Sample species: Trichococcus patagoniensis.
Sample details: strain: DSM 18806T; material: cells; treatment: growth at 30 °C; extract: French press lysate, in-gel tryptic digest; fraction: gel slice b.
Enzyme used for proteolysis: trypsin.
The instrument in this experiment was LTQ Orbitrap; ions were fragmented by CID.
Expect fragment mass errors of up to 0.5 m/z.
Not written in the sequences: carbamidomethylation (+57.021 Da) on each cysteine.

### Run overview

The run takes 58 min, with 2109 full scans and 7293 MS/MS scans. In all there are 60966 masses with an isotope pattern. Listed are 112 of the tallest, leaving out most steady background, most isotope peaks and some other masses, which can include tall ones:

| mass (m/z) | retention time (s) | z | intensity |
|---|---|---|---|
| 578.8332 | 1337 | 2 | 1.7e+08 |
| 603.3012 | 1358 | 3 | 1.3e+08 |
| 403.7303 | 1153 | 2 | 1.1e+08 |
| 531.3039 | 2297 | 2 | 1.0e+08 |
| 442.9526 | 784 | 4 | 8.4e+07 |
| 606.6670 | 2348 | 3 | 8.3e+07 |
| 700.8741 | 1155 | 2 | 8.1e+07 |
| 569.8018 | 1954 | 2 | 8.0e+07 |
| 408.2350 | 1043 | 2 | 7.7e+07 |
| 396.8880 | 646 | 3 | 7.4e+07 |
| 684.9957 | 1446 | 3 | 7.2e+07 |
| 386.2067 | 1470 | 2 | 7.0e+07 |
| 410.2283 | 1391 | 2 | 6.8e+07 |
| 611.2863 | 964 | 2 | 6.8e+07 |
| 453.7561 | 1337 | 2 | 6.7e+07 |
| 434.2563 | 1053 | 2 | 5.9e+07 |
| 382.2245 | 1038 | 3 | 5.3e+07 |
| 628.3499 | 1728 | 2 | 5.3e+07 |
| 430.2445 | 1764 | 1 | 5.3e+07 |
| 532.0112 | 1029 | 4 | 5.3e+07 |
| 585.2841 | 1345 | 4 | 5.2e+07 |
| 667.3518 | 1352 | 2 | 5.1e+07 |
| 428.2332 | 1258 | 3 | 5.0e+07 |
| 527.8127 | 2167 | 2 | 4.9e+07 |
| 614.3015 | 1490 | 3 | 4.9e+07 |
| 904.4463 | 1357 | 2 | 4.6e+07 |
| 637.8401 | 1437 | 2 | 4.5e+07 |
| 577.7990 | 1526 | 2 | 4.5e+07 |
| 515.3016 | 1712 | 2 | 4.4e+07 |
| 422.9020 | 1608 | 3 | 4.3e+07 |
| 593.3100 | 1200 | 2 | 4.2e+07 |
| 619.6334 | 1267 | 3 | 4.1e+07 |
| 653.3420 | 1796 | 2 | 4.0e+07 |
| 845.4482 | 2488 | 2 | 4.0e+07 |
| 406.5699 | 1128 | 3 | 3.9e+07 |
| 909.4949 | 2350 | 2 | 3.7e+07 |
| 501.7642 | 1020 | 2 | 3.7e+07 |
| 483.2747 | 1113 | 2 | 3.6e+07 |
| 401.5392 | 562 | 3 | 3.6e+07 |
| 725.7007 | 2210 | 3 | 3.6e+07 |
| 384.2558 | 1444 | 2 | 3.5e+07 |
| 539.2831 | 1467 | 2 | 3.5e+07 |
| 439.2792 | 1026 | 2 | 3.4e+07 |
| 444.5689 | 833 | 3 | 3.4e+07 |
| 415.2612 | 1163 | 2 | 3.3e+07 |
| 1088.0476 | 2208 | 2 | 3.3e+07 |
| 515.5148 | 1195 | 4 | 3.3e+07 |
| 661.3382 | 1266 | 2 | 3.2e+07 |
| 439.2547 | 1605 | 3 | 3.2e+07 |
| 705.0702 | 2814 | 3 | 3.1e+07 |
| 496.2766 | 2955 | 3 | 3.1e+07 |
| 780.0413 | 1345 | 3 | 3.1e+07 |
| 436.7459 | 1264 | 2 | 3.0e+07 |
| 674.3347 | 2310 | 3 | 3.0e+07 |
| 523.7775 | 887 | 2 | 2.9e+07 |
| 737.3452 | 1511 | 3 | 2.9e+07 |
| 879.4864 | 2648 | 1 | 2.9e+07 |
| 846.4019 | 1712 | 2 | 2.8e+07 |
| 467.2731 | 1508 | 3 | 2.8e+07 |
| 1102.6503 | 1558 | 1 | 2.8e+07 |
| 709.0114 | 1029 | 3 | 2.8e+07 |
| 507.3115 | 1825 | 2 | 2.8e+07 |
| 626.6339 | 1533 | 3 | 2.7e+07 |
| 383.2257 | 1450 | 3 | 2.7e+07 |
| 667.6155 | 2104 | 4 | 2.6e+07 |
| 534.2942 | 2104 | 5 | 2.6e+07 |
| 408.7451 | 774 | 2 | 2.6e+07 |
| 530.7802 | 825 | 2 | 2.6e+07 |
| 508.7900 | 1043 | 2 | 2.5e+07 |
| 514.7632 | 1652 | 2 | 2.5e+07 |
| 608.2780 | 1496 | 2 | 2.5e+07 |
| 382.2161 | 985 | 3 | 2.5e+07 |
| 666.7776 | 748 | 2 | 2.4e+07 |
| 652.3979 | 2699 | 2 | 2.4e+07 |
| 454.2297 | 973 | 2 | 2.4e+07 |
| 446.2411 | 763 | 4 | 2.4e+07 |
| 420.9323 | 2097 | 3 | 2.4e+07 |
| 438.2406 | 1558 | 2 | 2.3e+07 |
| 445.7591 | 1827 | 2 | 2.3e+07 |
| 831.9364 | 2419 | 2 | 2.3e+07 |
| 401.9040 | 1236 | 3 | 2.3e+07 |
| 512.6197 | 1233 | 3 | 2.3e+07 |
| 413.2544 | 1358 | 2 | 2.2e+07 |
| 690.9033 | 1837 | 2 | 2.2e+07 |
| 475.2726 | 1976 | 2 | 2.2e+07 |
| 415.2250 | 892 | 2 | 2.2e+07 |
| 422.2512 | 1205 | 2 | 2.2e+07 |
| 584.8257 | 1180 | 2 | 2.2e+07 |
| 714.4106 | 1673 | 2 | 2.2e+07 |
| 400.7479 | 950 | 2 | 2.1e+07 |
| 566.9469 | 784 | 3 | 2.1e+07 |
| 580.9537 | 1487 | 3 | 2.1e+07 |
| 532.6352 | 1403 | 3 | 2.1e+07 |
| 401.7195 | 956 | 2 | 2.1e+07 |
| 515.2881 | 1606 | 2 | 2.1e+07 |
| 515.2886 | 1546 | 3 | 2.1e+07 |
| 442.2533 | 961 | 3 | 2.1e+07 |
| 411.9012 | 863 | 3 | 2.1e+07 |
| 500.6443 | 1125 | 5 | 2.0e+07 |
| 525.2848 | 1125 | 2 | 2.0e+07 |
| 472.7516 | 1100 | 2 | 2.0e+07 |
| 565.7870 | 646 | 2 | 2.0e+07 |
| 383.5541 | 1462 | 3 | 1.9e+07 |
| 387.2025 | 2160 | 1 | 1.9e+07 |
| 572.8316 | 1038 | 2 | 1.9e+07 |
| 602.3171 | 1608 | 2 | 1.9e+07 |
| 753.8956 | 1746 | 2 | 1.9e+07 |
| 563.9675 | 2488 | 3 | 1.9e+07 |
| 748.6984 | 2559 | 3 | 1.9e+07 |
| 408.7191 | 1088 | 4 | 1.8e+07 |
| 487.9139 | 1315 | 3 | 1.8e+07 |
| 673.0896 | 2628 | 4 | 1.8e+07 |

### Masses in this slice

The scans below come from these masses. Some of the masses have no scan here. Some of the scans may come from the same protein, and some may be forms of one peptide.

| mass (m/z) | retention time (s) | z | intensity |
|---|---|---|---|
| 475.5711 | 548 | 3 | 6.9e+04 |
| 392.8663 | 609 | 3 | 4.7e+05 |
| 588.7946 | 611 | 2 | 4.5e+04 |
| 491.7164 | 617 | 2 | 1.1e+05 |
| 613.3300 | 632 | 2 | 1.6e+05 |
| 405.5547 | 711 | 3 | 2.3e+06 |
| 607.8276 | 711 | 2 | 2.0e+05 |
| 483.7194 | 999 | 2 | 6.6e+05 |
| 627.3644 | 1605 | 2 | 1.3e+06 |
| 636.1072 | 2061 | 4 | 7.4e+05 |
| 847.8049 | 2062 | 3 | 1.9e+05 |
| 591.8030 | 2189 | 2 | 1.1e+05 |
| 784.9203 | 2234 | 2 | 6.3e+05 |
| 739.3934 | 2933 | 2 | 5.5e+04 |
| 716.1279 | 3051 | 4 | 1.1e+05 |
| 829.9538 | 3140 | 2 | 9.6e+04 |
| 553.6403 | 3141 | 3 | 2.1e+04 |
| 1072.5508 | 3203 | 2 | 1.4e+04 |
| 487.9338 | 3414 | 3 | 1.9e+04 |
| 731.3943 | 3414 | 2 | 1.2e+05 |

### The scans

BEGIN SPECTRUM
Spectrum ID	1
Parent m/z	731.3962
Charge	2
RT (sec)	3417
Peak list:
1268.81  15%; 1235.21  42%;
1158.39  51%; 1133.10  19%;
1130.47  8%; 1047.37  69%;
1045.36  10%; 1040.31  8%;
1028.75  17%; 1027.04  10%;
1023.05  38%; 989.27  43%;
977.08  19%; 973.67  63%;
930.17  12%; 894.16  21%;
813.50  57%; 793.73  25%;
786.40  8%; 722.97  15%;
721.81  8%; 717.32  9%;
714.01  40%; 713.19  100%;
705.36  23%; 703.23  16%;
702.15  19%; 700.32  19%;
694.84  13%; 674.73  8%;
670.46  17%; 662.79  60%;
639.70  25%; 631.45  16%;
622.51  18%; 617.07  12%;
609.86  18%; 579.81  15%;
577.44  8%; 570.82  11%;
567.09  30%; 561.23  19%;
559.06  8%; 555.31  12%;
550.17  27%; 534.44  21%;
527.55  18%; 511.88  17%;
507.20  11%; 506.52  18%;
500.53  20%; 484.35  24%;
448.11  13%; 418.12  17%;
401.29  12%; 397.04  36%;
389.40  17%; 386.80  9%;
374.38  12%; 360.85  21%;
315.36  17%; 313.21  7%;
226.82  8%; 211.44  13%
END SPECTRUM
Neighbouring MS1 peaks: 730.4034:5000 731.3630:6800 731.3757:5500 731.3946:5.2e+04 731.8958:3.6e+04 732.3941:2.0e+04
Ranked matches:
* ILGMGDLMTLIER [almost certain]
Protein: Signal recognition particle protein (ffh, A0A2T5IAF9)
Ions assigned: 631.45: y5; 1047.37: y9; 1235.21: y11; 674.73: y12(2+); 226.82: b2; 700.32: b7; 1045.36: b10; 1158.39: b11; 397.04: b4-H2O; 1130.47: a11

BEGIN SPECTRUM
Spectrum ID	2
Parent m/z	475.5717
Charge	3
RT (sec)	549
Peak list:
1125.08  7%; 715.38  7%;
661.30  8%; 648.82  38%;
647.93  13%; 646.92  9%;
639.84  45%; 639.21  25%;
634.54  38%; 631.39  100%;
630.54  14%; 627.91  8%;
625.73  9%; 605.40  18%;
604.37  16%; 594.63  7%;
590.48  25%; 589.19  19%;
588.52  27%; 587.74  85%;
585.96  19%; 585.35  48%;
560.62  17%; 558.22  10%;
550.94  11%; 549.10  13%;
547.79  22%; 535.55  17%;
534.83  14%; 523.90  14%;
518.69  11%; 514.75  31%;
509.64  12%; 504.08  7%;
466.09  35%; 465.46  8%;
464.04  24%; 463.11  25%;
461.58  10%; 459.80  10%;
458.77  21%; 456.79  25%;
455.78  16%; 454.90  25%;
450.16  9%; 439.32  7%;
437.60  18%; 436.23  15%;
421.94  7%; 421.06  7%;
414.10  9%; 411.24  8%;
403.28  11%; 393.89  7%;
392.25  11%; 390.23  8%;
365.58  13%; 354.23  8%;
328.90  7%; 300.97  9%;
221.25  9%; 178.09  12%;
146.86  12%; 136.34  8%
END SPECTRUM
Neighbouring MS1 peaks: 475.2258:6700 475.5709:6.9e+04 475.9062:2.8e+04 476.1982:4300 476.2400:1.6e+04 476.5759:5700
Ranked matches:
* YSKGDREEELAK [almost certain]
Protein: Putative Zn finger protein (C8U37_10674, A0A2T5IM91)
Ions assigned: 589.19: y5; 437.60: y7(2+); 523.90: y9(2+); 587.74: y10(2+); 631.39: y11(2+); 436.23: b4; 354.23: b6(2+); 547.79: b9(2+); 604.37: b10(2+); 639.84: b11(2+); 514.75: y9-H2O(2+)

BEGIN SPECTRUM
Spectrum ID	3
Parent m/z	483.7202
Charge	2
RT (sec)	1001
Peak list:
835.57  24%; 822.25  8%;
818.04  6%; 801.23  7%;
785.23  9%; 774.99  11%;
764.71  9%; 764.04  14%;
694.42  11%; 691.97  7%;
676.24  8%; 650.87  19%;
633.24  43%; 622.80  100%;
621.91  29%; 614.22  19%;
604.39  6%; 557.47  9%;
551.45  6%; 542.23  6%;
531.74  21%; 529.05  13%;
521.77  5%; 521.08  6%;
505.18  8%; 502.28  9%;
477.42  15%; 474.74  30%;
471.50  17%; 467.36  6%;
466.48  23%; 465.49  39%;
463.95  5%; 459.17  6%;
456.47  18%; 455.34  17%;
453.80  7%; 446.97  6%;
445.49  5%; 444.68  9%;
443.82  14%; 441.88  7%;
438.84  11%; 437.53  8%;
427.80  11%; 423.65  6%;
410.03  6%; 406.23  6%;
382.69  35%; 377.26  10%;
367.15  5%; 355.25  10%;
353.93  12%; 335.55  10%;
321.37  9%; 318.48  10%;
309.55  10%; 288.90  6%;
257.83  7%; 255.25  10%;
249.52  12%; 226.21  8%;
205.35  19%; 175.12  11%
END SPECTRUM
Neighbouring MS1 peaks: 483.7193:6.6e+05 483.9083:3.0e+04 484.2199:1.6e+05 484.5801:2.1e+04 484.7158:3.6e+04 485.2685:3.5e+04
Ranked matches:
* MAMQQMAR [almost certain]
Protein: Signal recognition particle protein (ffh, A0A2T5IAF9)
Ions assigned: 377.26: y3; 505.18: y4; 633.24: y5; 382.69: y6(2+); 175.12: y1 or a2; 474.74: prec-H2O(2+)

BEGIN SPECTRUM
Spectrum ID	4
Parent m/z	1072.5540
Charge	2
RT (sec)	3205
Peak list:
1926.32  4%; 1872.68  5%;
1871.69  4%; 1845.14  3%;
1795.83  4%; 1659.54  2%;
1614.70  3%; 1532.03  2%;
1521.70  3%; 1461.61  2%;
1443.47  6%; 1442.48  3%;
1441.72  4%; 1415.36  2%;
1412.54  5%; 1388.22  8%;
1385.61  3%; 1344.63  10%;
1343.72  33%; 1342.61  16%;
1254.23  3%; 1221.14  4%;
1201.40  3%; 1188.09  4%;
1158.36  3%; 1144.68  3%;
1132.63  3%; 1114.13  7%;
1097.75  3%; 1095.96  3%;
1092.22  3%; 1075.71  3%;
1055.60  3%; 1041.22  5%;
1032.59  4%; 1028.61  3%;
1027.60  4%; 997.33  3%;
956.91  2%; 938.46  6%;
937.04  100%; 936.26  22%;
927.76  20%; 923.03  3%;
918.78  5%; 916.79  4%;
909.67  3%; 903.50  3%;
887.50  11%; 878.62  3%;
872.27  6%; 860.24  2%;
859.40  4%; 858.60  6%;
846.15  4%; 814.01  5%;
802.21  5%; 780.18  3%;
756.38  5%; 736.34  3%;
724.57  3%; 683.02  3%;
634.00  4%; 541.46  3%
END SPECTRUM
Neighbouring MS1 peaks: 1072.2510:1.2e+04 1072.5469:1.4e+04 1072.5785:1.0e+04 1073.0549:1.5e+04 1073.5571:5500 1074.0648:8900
Ranked matches:
* (-17.03)-QLDFPVYALGTEANPVDIAK [highly likely]
Protein: Signal recognition particle protein (ffh, A0A2T5IAF9)
Ions assigned: 1114.13: y11; 1461.61: y14; 683.02: b6; 846.15: b7; 1388.22: b13; 1443.47: y14-H2O

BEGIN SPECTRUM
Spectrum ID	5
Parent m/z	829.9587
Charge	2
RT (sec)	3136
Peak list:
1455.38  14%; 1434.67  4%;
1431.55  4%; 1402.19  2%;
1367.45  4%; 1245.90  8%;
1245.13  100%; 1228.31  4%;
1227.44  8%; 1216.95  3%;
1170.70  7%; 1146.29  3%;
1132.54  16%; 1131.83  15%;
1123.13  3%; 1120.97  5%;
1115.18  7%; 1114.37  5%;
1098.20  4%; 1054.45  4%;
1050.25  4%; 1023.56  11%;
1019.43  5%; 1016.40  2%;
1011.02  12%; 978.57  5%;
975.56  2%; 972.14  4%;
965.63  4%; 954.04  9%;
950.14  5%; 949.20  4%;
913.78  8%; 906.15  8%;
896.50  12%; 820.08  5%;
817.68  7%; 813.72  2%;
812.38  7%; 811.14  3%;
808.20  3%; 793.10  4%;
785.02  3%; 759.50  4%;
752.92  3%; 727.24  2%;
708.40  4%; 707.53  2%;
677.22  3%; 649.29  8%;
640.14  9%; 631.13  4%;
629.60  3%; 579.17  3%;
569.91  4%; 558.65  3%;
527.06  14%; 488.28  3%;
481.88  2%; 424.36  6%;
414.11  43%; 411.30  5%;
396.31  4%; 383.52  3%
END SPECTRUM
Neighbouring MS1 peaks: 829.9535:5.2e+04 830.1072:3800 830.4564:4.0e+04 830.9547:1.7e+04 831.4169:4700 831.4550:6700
Ranked matches:
* FSGEDLEQLLIPIGK [almost certain]
Protein: V/A-type H+-transporting ATPase subunit C (C8U37_101252, A0A2T5IRG5)
Ions assigned: 414.11: y4; 527.06: y5; 640.14: y6; 649.29: b6; 906.15: b8; 1019.43: b9; 1132.54: b10; 1455.38: b13; 631.13: b6-H2O; 1114.37: b10-H2O; 1227.44: b11-H2O

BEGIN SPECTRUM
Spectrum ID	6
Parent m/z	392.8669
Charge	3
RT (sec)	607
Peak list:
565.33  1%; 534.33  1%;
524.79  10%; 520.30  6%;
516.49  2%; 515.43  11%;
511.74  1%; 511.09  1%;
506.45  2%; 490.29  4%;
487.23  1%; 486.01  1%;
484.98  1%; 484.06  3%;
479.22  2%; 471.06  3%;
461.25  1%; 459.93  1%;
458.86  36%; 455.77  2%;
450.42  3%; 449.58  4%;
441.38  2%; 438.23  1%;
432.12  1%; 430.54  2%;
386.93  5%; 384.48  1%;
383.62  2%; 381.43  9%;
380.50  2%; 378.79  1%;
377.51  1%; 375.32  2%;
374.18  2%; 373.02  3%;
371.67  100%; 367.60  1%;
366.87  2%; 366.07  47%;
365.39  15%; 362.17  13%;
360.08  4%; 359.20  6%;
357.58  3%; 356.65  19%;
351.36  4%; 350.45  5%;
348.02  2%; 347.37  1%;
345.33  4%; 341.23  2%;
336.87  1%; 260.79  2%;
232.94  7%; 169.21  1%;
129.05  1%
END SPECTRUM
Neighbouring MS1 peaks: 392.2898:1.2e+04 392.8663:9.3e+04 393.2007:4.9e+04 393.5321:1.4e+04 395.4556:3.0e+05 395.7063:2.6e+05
Ranked matches:
* M(+15.99)LGHNEKFGK [almost certain]
Protein: DNA-directed RNA polymerase subunit beta (rpoB, A0A2T5IJE2)
Ions assigned: 479.22: y4; 362.17: y6(2+); 458.86: y8(2+); 515.43: y9(2+)

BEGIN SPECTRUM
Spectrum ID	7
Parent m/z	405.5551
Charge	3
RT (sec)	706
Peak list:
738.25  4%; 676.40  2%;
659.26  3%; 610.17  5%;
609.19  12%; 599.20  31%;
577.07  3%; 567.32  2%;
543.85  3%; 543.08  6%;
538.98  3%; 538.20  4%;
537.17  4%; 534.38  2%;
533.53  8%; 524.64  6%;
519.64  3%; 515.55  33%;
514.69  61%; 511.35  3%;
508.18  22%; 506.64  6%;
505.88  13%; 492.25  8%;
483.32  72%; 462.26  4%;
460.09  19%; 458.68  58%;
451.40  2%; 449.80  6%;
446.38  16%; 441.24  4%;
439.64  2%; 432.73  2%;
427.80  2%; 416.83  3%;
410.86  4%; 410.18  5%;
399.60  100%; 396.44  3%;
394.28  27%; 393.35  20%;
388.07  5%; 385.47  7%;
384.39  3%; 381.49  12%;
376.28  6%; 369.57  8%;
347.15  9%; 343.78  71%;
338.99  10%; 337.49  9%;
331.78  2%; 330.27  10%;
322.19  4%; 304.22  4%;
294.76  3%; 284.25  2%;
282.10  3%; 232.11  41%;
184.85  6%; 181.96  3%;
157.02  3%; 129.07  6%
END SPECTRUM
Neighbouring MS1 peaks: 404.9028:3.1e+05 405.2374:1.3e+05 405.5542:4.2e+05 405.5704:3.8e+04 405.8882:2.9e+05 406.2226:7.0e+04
Ranked matches:
* QAVEQAKLDGR [almost certain]
Protein: Signal recognition particle protein (ffh, A0A2T5IAF9)
Ions assigned: 232.11: y2; 347.15: y3; 460.09: y4; 294.76: y5(2+); 659.26: y6; 330.27: y6(2+); 394.28: y7(2+); 458.68: y8(2+); 508.18: y9(2+); 492.25: b9(2+); 609.19: b6-H2O; 483.32: b9-H2O(2+); 399.60: prec-H2O(3+); 610.17: b6-H2O+i

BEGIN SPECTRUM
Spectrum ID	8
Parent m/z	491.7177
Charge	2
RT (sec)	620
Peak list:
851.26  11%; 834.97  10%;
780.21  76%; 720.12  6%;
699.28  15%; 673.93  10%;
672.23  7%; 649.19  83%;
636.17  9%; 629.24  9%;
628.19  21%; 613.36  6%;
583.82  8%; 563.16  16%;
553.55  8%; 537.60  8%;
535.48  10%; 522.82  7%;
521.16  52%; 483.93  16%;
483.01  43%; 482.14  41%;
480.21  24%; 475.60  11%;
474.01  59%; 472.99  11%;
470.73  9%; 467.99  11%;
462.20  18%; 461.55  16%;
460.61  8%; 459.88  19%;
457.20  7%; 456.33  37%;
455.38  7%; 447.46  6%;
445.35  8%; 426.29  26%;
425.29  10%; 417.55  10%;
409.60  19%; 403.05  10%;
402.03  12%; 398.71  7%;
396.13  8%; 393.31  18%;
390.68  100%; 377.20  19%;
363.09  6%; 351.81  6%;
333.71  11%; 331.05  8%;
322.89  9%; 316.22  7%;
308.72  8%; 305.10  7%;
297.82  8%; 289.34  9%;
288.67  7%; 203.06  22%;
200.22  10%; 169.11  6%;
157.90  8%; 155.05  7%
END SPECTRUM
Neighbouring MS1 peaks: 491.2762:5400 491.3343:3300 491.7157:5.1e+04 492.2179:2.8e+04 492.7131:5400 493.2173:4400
Against scan 3, the neutral mass is about 16.00 Da heavier. Shifted by that mass, divided by the ion's charge: that scan's y3 to 393.31, y4 to 521.16, y5 to 649.19, y6(2+) to 390.68.
Ranked matches:
* MAMQQM(+15.99)AR [almost certain]
Protein: Signal recognition particle protein (ffh, A0A2T5IAF9)
Ions assigned: 393.31: y3; 521.16: y4; 649.19: y5; 780.21: y6; 390.68: y6(2+); 851.26: y7; 426.29: y7(2+); 203.06: b2; 462.20: b4; 157.90: y1-NH3; 720.12: b6-NH3; 483.01: prec-H2O(2+)

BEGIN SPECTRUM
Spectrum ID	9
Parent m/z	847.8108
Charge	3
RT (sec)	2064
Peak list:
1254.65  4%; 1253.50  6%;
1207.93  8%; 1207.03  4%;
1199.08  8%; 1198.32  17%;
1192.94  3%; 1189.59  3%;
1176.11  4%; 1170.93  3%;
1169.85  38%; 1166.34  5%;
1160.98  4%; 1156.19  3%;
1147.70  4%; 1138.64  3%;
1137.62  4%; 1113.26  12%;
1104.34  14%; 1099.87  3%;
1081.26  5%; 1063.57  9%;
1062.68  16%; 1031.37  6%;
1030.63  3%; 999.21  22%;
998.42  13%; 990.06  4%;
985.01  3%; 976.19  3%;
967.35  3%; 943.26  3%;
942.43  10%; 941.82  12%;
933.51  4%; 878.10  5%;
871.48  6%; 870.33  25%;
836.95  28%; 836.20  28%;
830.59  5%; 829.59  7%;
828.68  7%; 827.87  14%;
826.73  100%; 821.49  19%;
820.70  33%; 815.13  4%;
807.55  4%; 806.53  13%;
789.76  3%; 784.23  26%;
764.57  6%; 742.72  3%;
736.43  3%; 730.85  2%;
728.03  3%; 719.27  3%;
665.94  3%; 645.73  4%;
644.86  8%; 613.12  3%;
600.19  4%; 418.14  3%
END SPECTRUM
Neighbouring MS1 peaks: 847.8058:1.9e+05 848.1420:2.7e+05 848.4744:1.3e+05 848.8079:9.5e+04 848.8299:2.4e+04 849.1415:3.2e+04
Ranked matches:
* RPM(+15.99)LVAADVYRPAAINQLQTLGK [almost certain]
Protein: Signal recognition particle protein (ffh, A0A2T5IAF9)
Ions assigned: 418.14: y4; 836.95: y15(2+); 870.33: b8; 644.86: b11(2+); 764.57: b14(2+); 820.70: b15(2+); 878.10: b16(2+); 941.82: b17(2+); 998.42: b18(2+); 1062.68: b19(2+); 1113.26: b20(2+); 1169.85: b21(2+); 1198.32: b22(2+); 1104.34: b20-H2O(2+); 871.48: b8+i

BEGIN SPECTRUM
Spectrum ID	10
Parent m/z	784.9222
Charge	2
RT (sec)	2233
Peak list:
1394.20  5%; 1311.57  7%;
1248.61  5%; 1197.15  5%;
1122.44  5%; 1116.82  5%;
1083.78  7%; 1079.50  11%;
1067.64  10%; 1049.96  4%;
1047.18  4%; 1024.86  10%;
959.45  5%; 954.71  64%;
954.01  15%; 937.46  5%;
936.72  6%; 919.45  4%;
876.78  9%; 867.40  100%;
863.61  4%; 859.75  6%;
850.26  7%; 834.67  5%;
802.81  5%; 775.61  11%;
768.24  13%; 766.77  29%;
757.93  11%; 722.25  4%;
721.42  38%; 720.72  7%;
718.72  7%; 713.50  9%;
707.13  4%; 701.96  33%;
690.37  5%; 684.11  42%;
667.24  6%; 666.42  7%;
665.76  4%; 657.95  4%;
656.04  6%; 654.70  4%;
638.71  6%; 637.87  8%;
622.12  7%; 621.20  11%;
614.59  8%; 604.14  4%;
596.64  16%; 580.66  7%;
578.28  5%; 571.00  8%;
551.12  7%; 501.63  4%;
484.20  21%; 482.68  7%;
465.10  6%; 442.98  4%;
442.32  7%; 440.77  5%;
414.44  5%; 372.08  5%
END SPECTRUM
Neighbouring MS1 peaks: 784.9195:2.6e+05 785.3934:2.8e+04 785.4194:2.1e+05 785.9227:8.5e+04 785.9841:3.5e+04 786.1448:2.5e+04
Ranked matches:
* EAGDELSPGVNLLVR [almost certain]
Protein: DNA-directed RNA polymerase subunit beta (rpoB, A0A2T5IJE2)
Ions assigned: 614.59: y5; 713.50: y6; 867.40: y8; 954.71: y9; 1067.64: y10; 936.72: y9-H2O; 484.20: b5-H2O; 775.61: prec-H2O(2+)

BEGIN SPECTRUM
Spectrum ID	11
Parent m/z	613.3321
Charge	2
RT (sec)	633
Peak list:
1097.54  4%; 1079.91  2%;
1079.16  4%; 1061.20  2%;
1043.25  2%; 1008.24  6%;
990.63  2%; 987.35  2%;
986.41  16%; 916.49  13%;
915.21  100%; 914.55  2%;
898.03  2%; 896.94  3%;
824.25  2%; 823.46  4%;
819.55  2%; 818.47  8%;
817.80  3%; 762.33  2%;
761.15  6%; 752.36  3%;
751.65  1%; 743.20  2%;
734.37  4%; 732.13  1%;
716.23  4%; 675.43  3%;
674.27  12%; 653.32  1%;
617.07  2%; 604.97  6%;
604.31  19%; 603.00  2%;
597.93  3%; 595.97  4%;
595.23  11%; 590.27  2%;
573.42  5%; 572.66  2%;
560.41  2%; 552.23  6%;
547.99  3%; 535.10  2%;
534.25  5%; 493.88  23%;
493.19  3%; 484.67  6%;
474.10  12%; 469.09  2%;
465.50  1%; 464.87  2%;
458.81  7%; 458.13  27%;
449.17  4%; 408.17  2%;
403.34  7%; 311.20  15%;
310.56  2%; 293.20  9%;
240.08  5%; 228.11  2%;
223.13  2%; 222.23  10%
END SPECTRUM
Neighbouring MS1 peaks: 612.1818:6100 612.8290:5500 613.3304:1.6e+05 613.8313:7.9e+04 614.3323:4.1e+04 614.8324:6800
Ranked matches:
* (-17.03)-QKAPGSTVAGQAK [almost certain]
Protein: Phosphate acetyltransferase (C8U37_12332, A0A2T5IBR3)
Ions assigned: 474.10: y5; 573.42: y6; 674.27: y7; 818.47: y9; 915.21: y10; 458.13: y10(2+); 986.41: y11; 493.88: y11(2+); 240.08: b2; 311.20: b3; 408.17: b4; 552.23: b6; 752.36: b8; 823.46: b9; 1008.24: b11; 1097.54: y12-NH3; 222.23: b2-H2O; 293.20: b3-H2O; 534.25: b6-H2O; 734.37: b8-H2O; 604.31: prec-H2O(2+); 675.43: y7+i; 819.55: y9+i; 987.35: y11+i

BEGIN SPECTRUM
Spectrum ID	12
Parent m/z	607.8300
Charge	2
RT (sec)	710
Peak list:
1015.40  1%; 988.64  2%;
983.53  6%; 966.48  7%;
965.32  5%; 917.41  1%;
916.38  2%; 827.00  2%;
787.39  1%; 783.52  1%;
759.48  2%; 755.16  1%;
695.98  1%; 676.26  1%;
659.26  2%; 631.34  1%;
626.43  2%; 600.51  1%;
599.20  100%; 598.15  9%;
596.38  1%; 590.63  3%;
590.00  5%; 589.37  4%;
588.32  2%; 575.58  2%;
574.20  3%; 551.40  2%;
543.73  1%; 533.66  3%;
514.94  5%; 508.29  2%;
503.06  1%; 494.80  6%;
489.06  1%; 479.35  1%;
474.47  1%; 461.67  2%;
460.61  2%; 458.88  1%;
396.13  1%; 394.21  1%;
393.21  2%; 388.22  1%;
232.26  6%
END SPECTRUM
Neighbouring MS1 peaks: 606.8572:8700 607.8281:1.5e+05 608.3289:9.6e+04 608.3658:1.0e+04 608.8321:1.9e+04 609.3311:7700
The same neutral mass as scan 7, in a different charge state and at about the same time. The peaks in common include scan 7's y2, y6 and y9(2+).
Ranked matches:
* QAVEQAKLDGR [almost certain]
Protein: Signal recognition particle protein (ffh, A0A2T5IAF9)
Ions assigned: 232.26: y2; 659.26: y6; 508.29: y9(2+); 983.53: b9; 965.32: b9-H2O; 966.48: b9-NH3; 599.20: prec-H2O(2+)

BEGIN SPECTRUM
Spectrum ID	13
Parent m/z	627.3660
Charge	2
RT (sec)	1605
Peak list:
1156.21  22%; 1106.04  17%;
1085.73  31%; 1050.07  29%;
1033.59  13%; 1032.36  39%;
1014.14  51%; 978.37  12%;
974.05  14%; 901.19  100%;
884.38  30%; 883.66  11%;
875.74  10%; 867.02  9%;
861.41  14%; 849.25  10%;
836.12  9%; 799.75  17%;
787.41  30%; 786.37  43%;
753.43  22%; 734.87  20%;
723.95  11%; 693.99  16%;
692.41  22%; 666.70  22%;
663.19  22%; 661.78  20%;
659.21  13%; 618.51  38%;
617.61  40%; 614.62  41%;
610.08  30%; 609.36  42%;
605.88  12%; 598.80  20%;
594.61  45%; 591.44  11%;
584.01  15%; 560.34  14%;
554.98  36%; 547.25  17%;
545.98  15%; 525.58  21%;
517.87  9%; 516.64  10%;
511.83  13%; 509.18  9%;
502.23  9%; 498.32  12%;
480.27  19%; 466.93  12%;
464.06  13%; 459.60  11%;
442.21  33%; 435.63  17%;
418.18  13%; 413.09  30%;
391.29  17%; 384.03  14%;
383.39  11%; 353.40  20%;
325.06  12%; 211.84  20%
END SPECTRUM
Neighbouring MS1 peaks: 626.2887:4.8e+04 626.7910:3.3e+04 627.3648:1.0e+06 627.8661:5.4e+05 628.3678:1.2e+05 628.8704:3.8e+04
Ranked matches:
* PAAINQLQTLGK [almost certain]
Protein: Signal recognition particle protein (ffh, A0A2T5IAF9)
Ions assigned: 418.18: y4; 545.98: y5; 659.21: y6; 901.19: y8; 1014.14: y9; 1085.73: y10; 466.93: b5; 836.12: b8; 1032.36: b10-H2O; 211.84: a3; 325.06: a4

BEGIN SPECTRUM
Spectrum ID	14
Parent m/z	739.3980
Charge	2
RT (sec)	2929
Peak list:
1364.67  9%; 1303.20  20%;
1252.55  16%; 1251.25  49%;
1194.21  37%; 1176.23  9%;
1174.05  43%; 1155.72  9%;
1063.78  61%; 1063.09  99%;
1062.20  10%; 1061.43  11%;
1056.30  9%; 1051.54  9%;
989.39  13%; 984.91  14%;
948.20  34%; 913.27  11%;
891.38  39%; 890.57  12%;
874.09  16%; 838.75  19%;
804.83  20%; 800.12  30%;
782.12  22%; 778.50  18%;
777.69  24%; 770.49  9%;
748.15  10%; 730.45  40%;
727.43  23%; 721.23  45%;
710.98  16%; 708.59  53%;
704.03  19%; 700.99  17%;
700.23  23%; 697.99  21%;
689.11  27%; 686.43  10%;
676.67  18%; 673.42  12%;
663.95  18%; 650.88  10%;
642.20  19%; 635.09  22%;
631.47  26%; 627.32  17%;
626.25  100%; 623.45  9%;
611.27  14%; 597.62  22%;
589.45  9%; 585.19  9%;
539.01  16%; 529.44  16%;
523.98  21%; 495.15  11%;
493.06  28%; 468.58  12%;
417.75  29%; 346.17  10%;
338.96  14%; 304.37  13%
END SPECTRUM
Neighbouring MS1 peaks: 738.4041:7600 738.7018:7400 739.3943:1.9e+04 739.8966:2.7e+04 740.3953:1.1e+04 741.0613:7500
Against scan 1, the neutral mass is about 16.00 Da heavier. The peaks in common include scan 1's b7. Shifted by that mass: scan 1's b10 to 1061.43, y9 to 1063.09, y11 to 1251.25.
Ranked matches:
* ILGMGDLM(+15.99)TLIER [almost certain]
Protein: Signal recognition particle protein (ffh, A0A2T5IAF9)
Ions assigned: 891.38: y7; 1063.09: y9; 1194.21: y10; 597.62: y10(2+); 1251.25: y11; 626.25: y11(2+); 1364.67: y12; 700.23: b7; 948.20: b9; 1061.43: b10; 730.45: prec-H2O(2+)

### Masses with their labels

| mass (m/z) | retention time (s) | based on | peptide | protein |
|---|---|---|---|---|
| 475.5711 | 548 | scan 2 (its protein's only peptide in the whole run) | YSKGDREEELAK | Putative Zn finger protein (A0A2T5IM91) (rests on one peptide) |
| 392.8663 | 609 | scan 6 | M(+15.99)LGHNEKFGK | rpoB |
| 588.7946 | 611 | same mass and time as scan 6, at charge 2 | M(+15.99)LGHNEKFGK | rpoB |
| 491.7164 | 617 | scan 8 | MAMQQM(+15.99)AR | ffh |
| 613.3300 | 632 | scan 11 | (-17.03)-QKAPGSTVAGQAK | Phosphate acetyltransferase (A0A2T5IBR3) |
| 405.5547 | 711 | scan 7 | QAVEQAKLDGR | ffh |
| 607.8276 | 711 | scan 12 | QAVEQAKLDGR | ffh |
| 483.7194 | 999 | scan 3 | MAMQQMAR | ffh |
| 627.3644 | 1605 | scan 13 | PAAINQLQTLGK | ffh |
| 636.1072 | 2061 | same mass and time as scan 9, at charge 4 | RPM(+15.99)LVAADVYRPAAINQLQTLGK | ffh |
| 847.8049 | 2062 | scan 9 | RPM(+15.99)LVAADVYRPAAINQLQTLGK | ffh |
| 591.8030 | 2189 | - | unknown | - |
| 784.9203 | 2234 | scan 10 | EAGDELSPGVNLLVR | rpoB |
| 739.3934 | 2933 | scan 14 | ILGMGDLM(+15.99)TLIER | ffh |
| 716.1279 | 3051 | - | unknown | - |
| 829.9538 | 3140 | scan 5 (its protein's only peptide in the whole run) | FSGEDLEQLLIPIGK | V/A-type H+-transporting ATPase subunit C (A0A2T5IRG5) (rests on one peptide) |
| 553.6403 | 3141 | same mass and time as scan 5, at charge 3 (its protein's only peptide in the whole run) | FSGEDLEQLLIPIGK | V/A-type H+-transporting ATPase subunit C (A0A2T5IRG5) (rests on one peptide) |
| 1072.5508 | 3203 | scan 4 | (-17.03)-QLDFPVYALGTEANPVDIAK | ffh |
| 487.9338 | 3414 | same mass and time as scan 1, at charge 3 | ILGMGDLMTLIER | ffh |
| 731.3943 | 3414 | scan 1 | ILGMGDLMTLIER | ffh |

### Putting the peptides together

- Scans 1, 3, 4, 7, 8, 9, 12, 13 and 14: 6 peptides of Signal recognition particle protein (ffh, A0A2T5IAF9). These scans cover residues 132-185, 295-307 and 453-460 of its 470 residues.
- Scans 6 and 10: 2 peptides of DNA-directed RNA polymerase subunit beta (rpoB, A0A2T5IJE2). These scans cover residues 1-10 and 892-906 of its 1175 residues.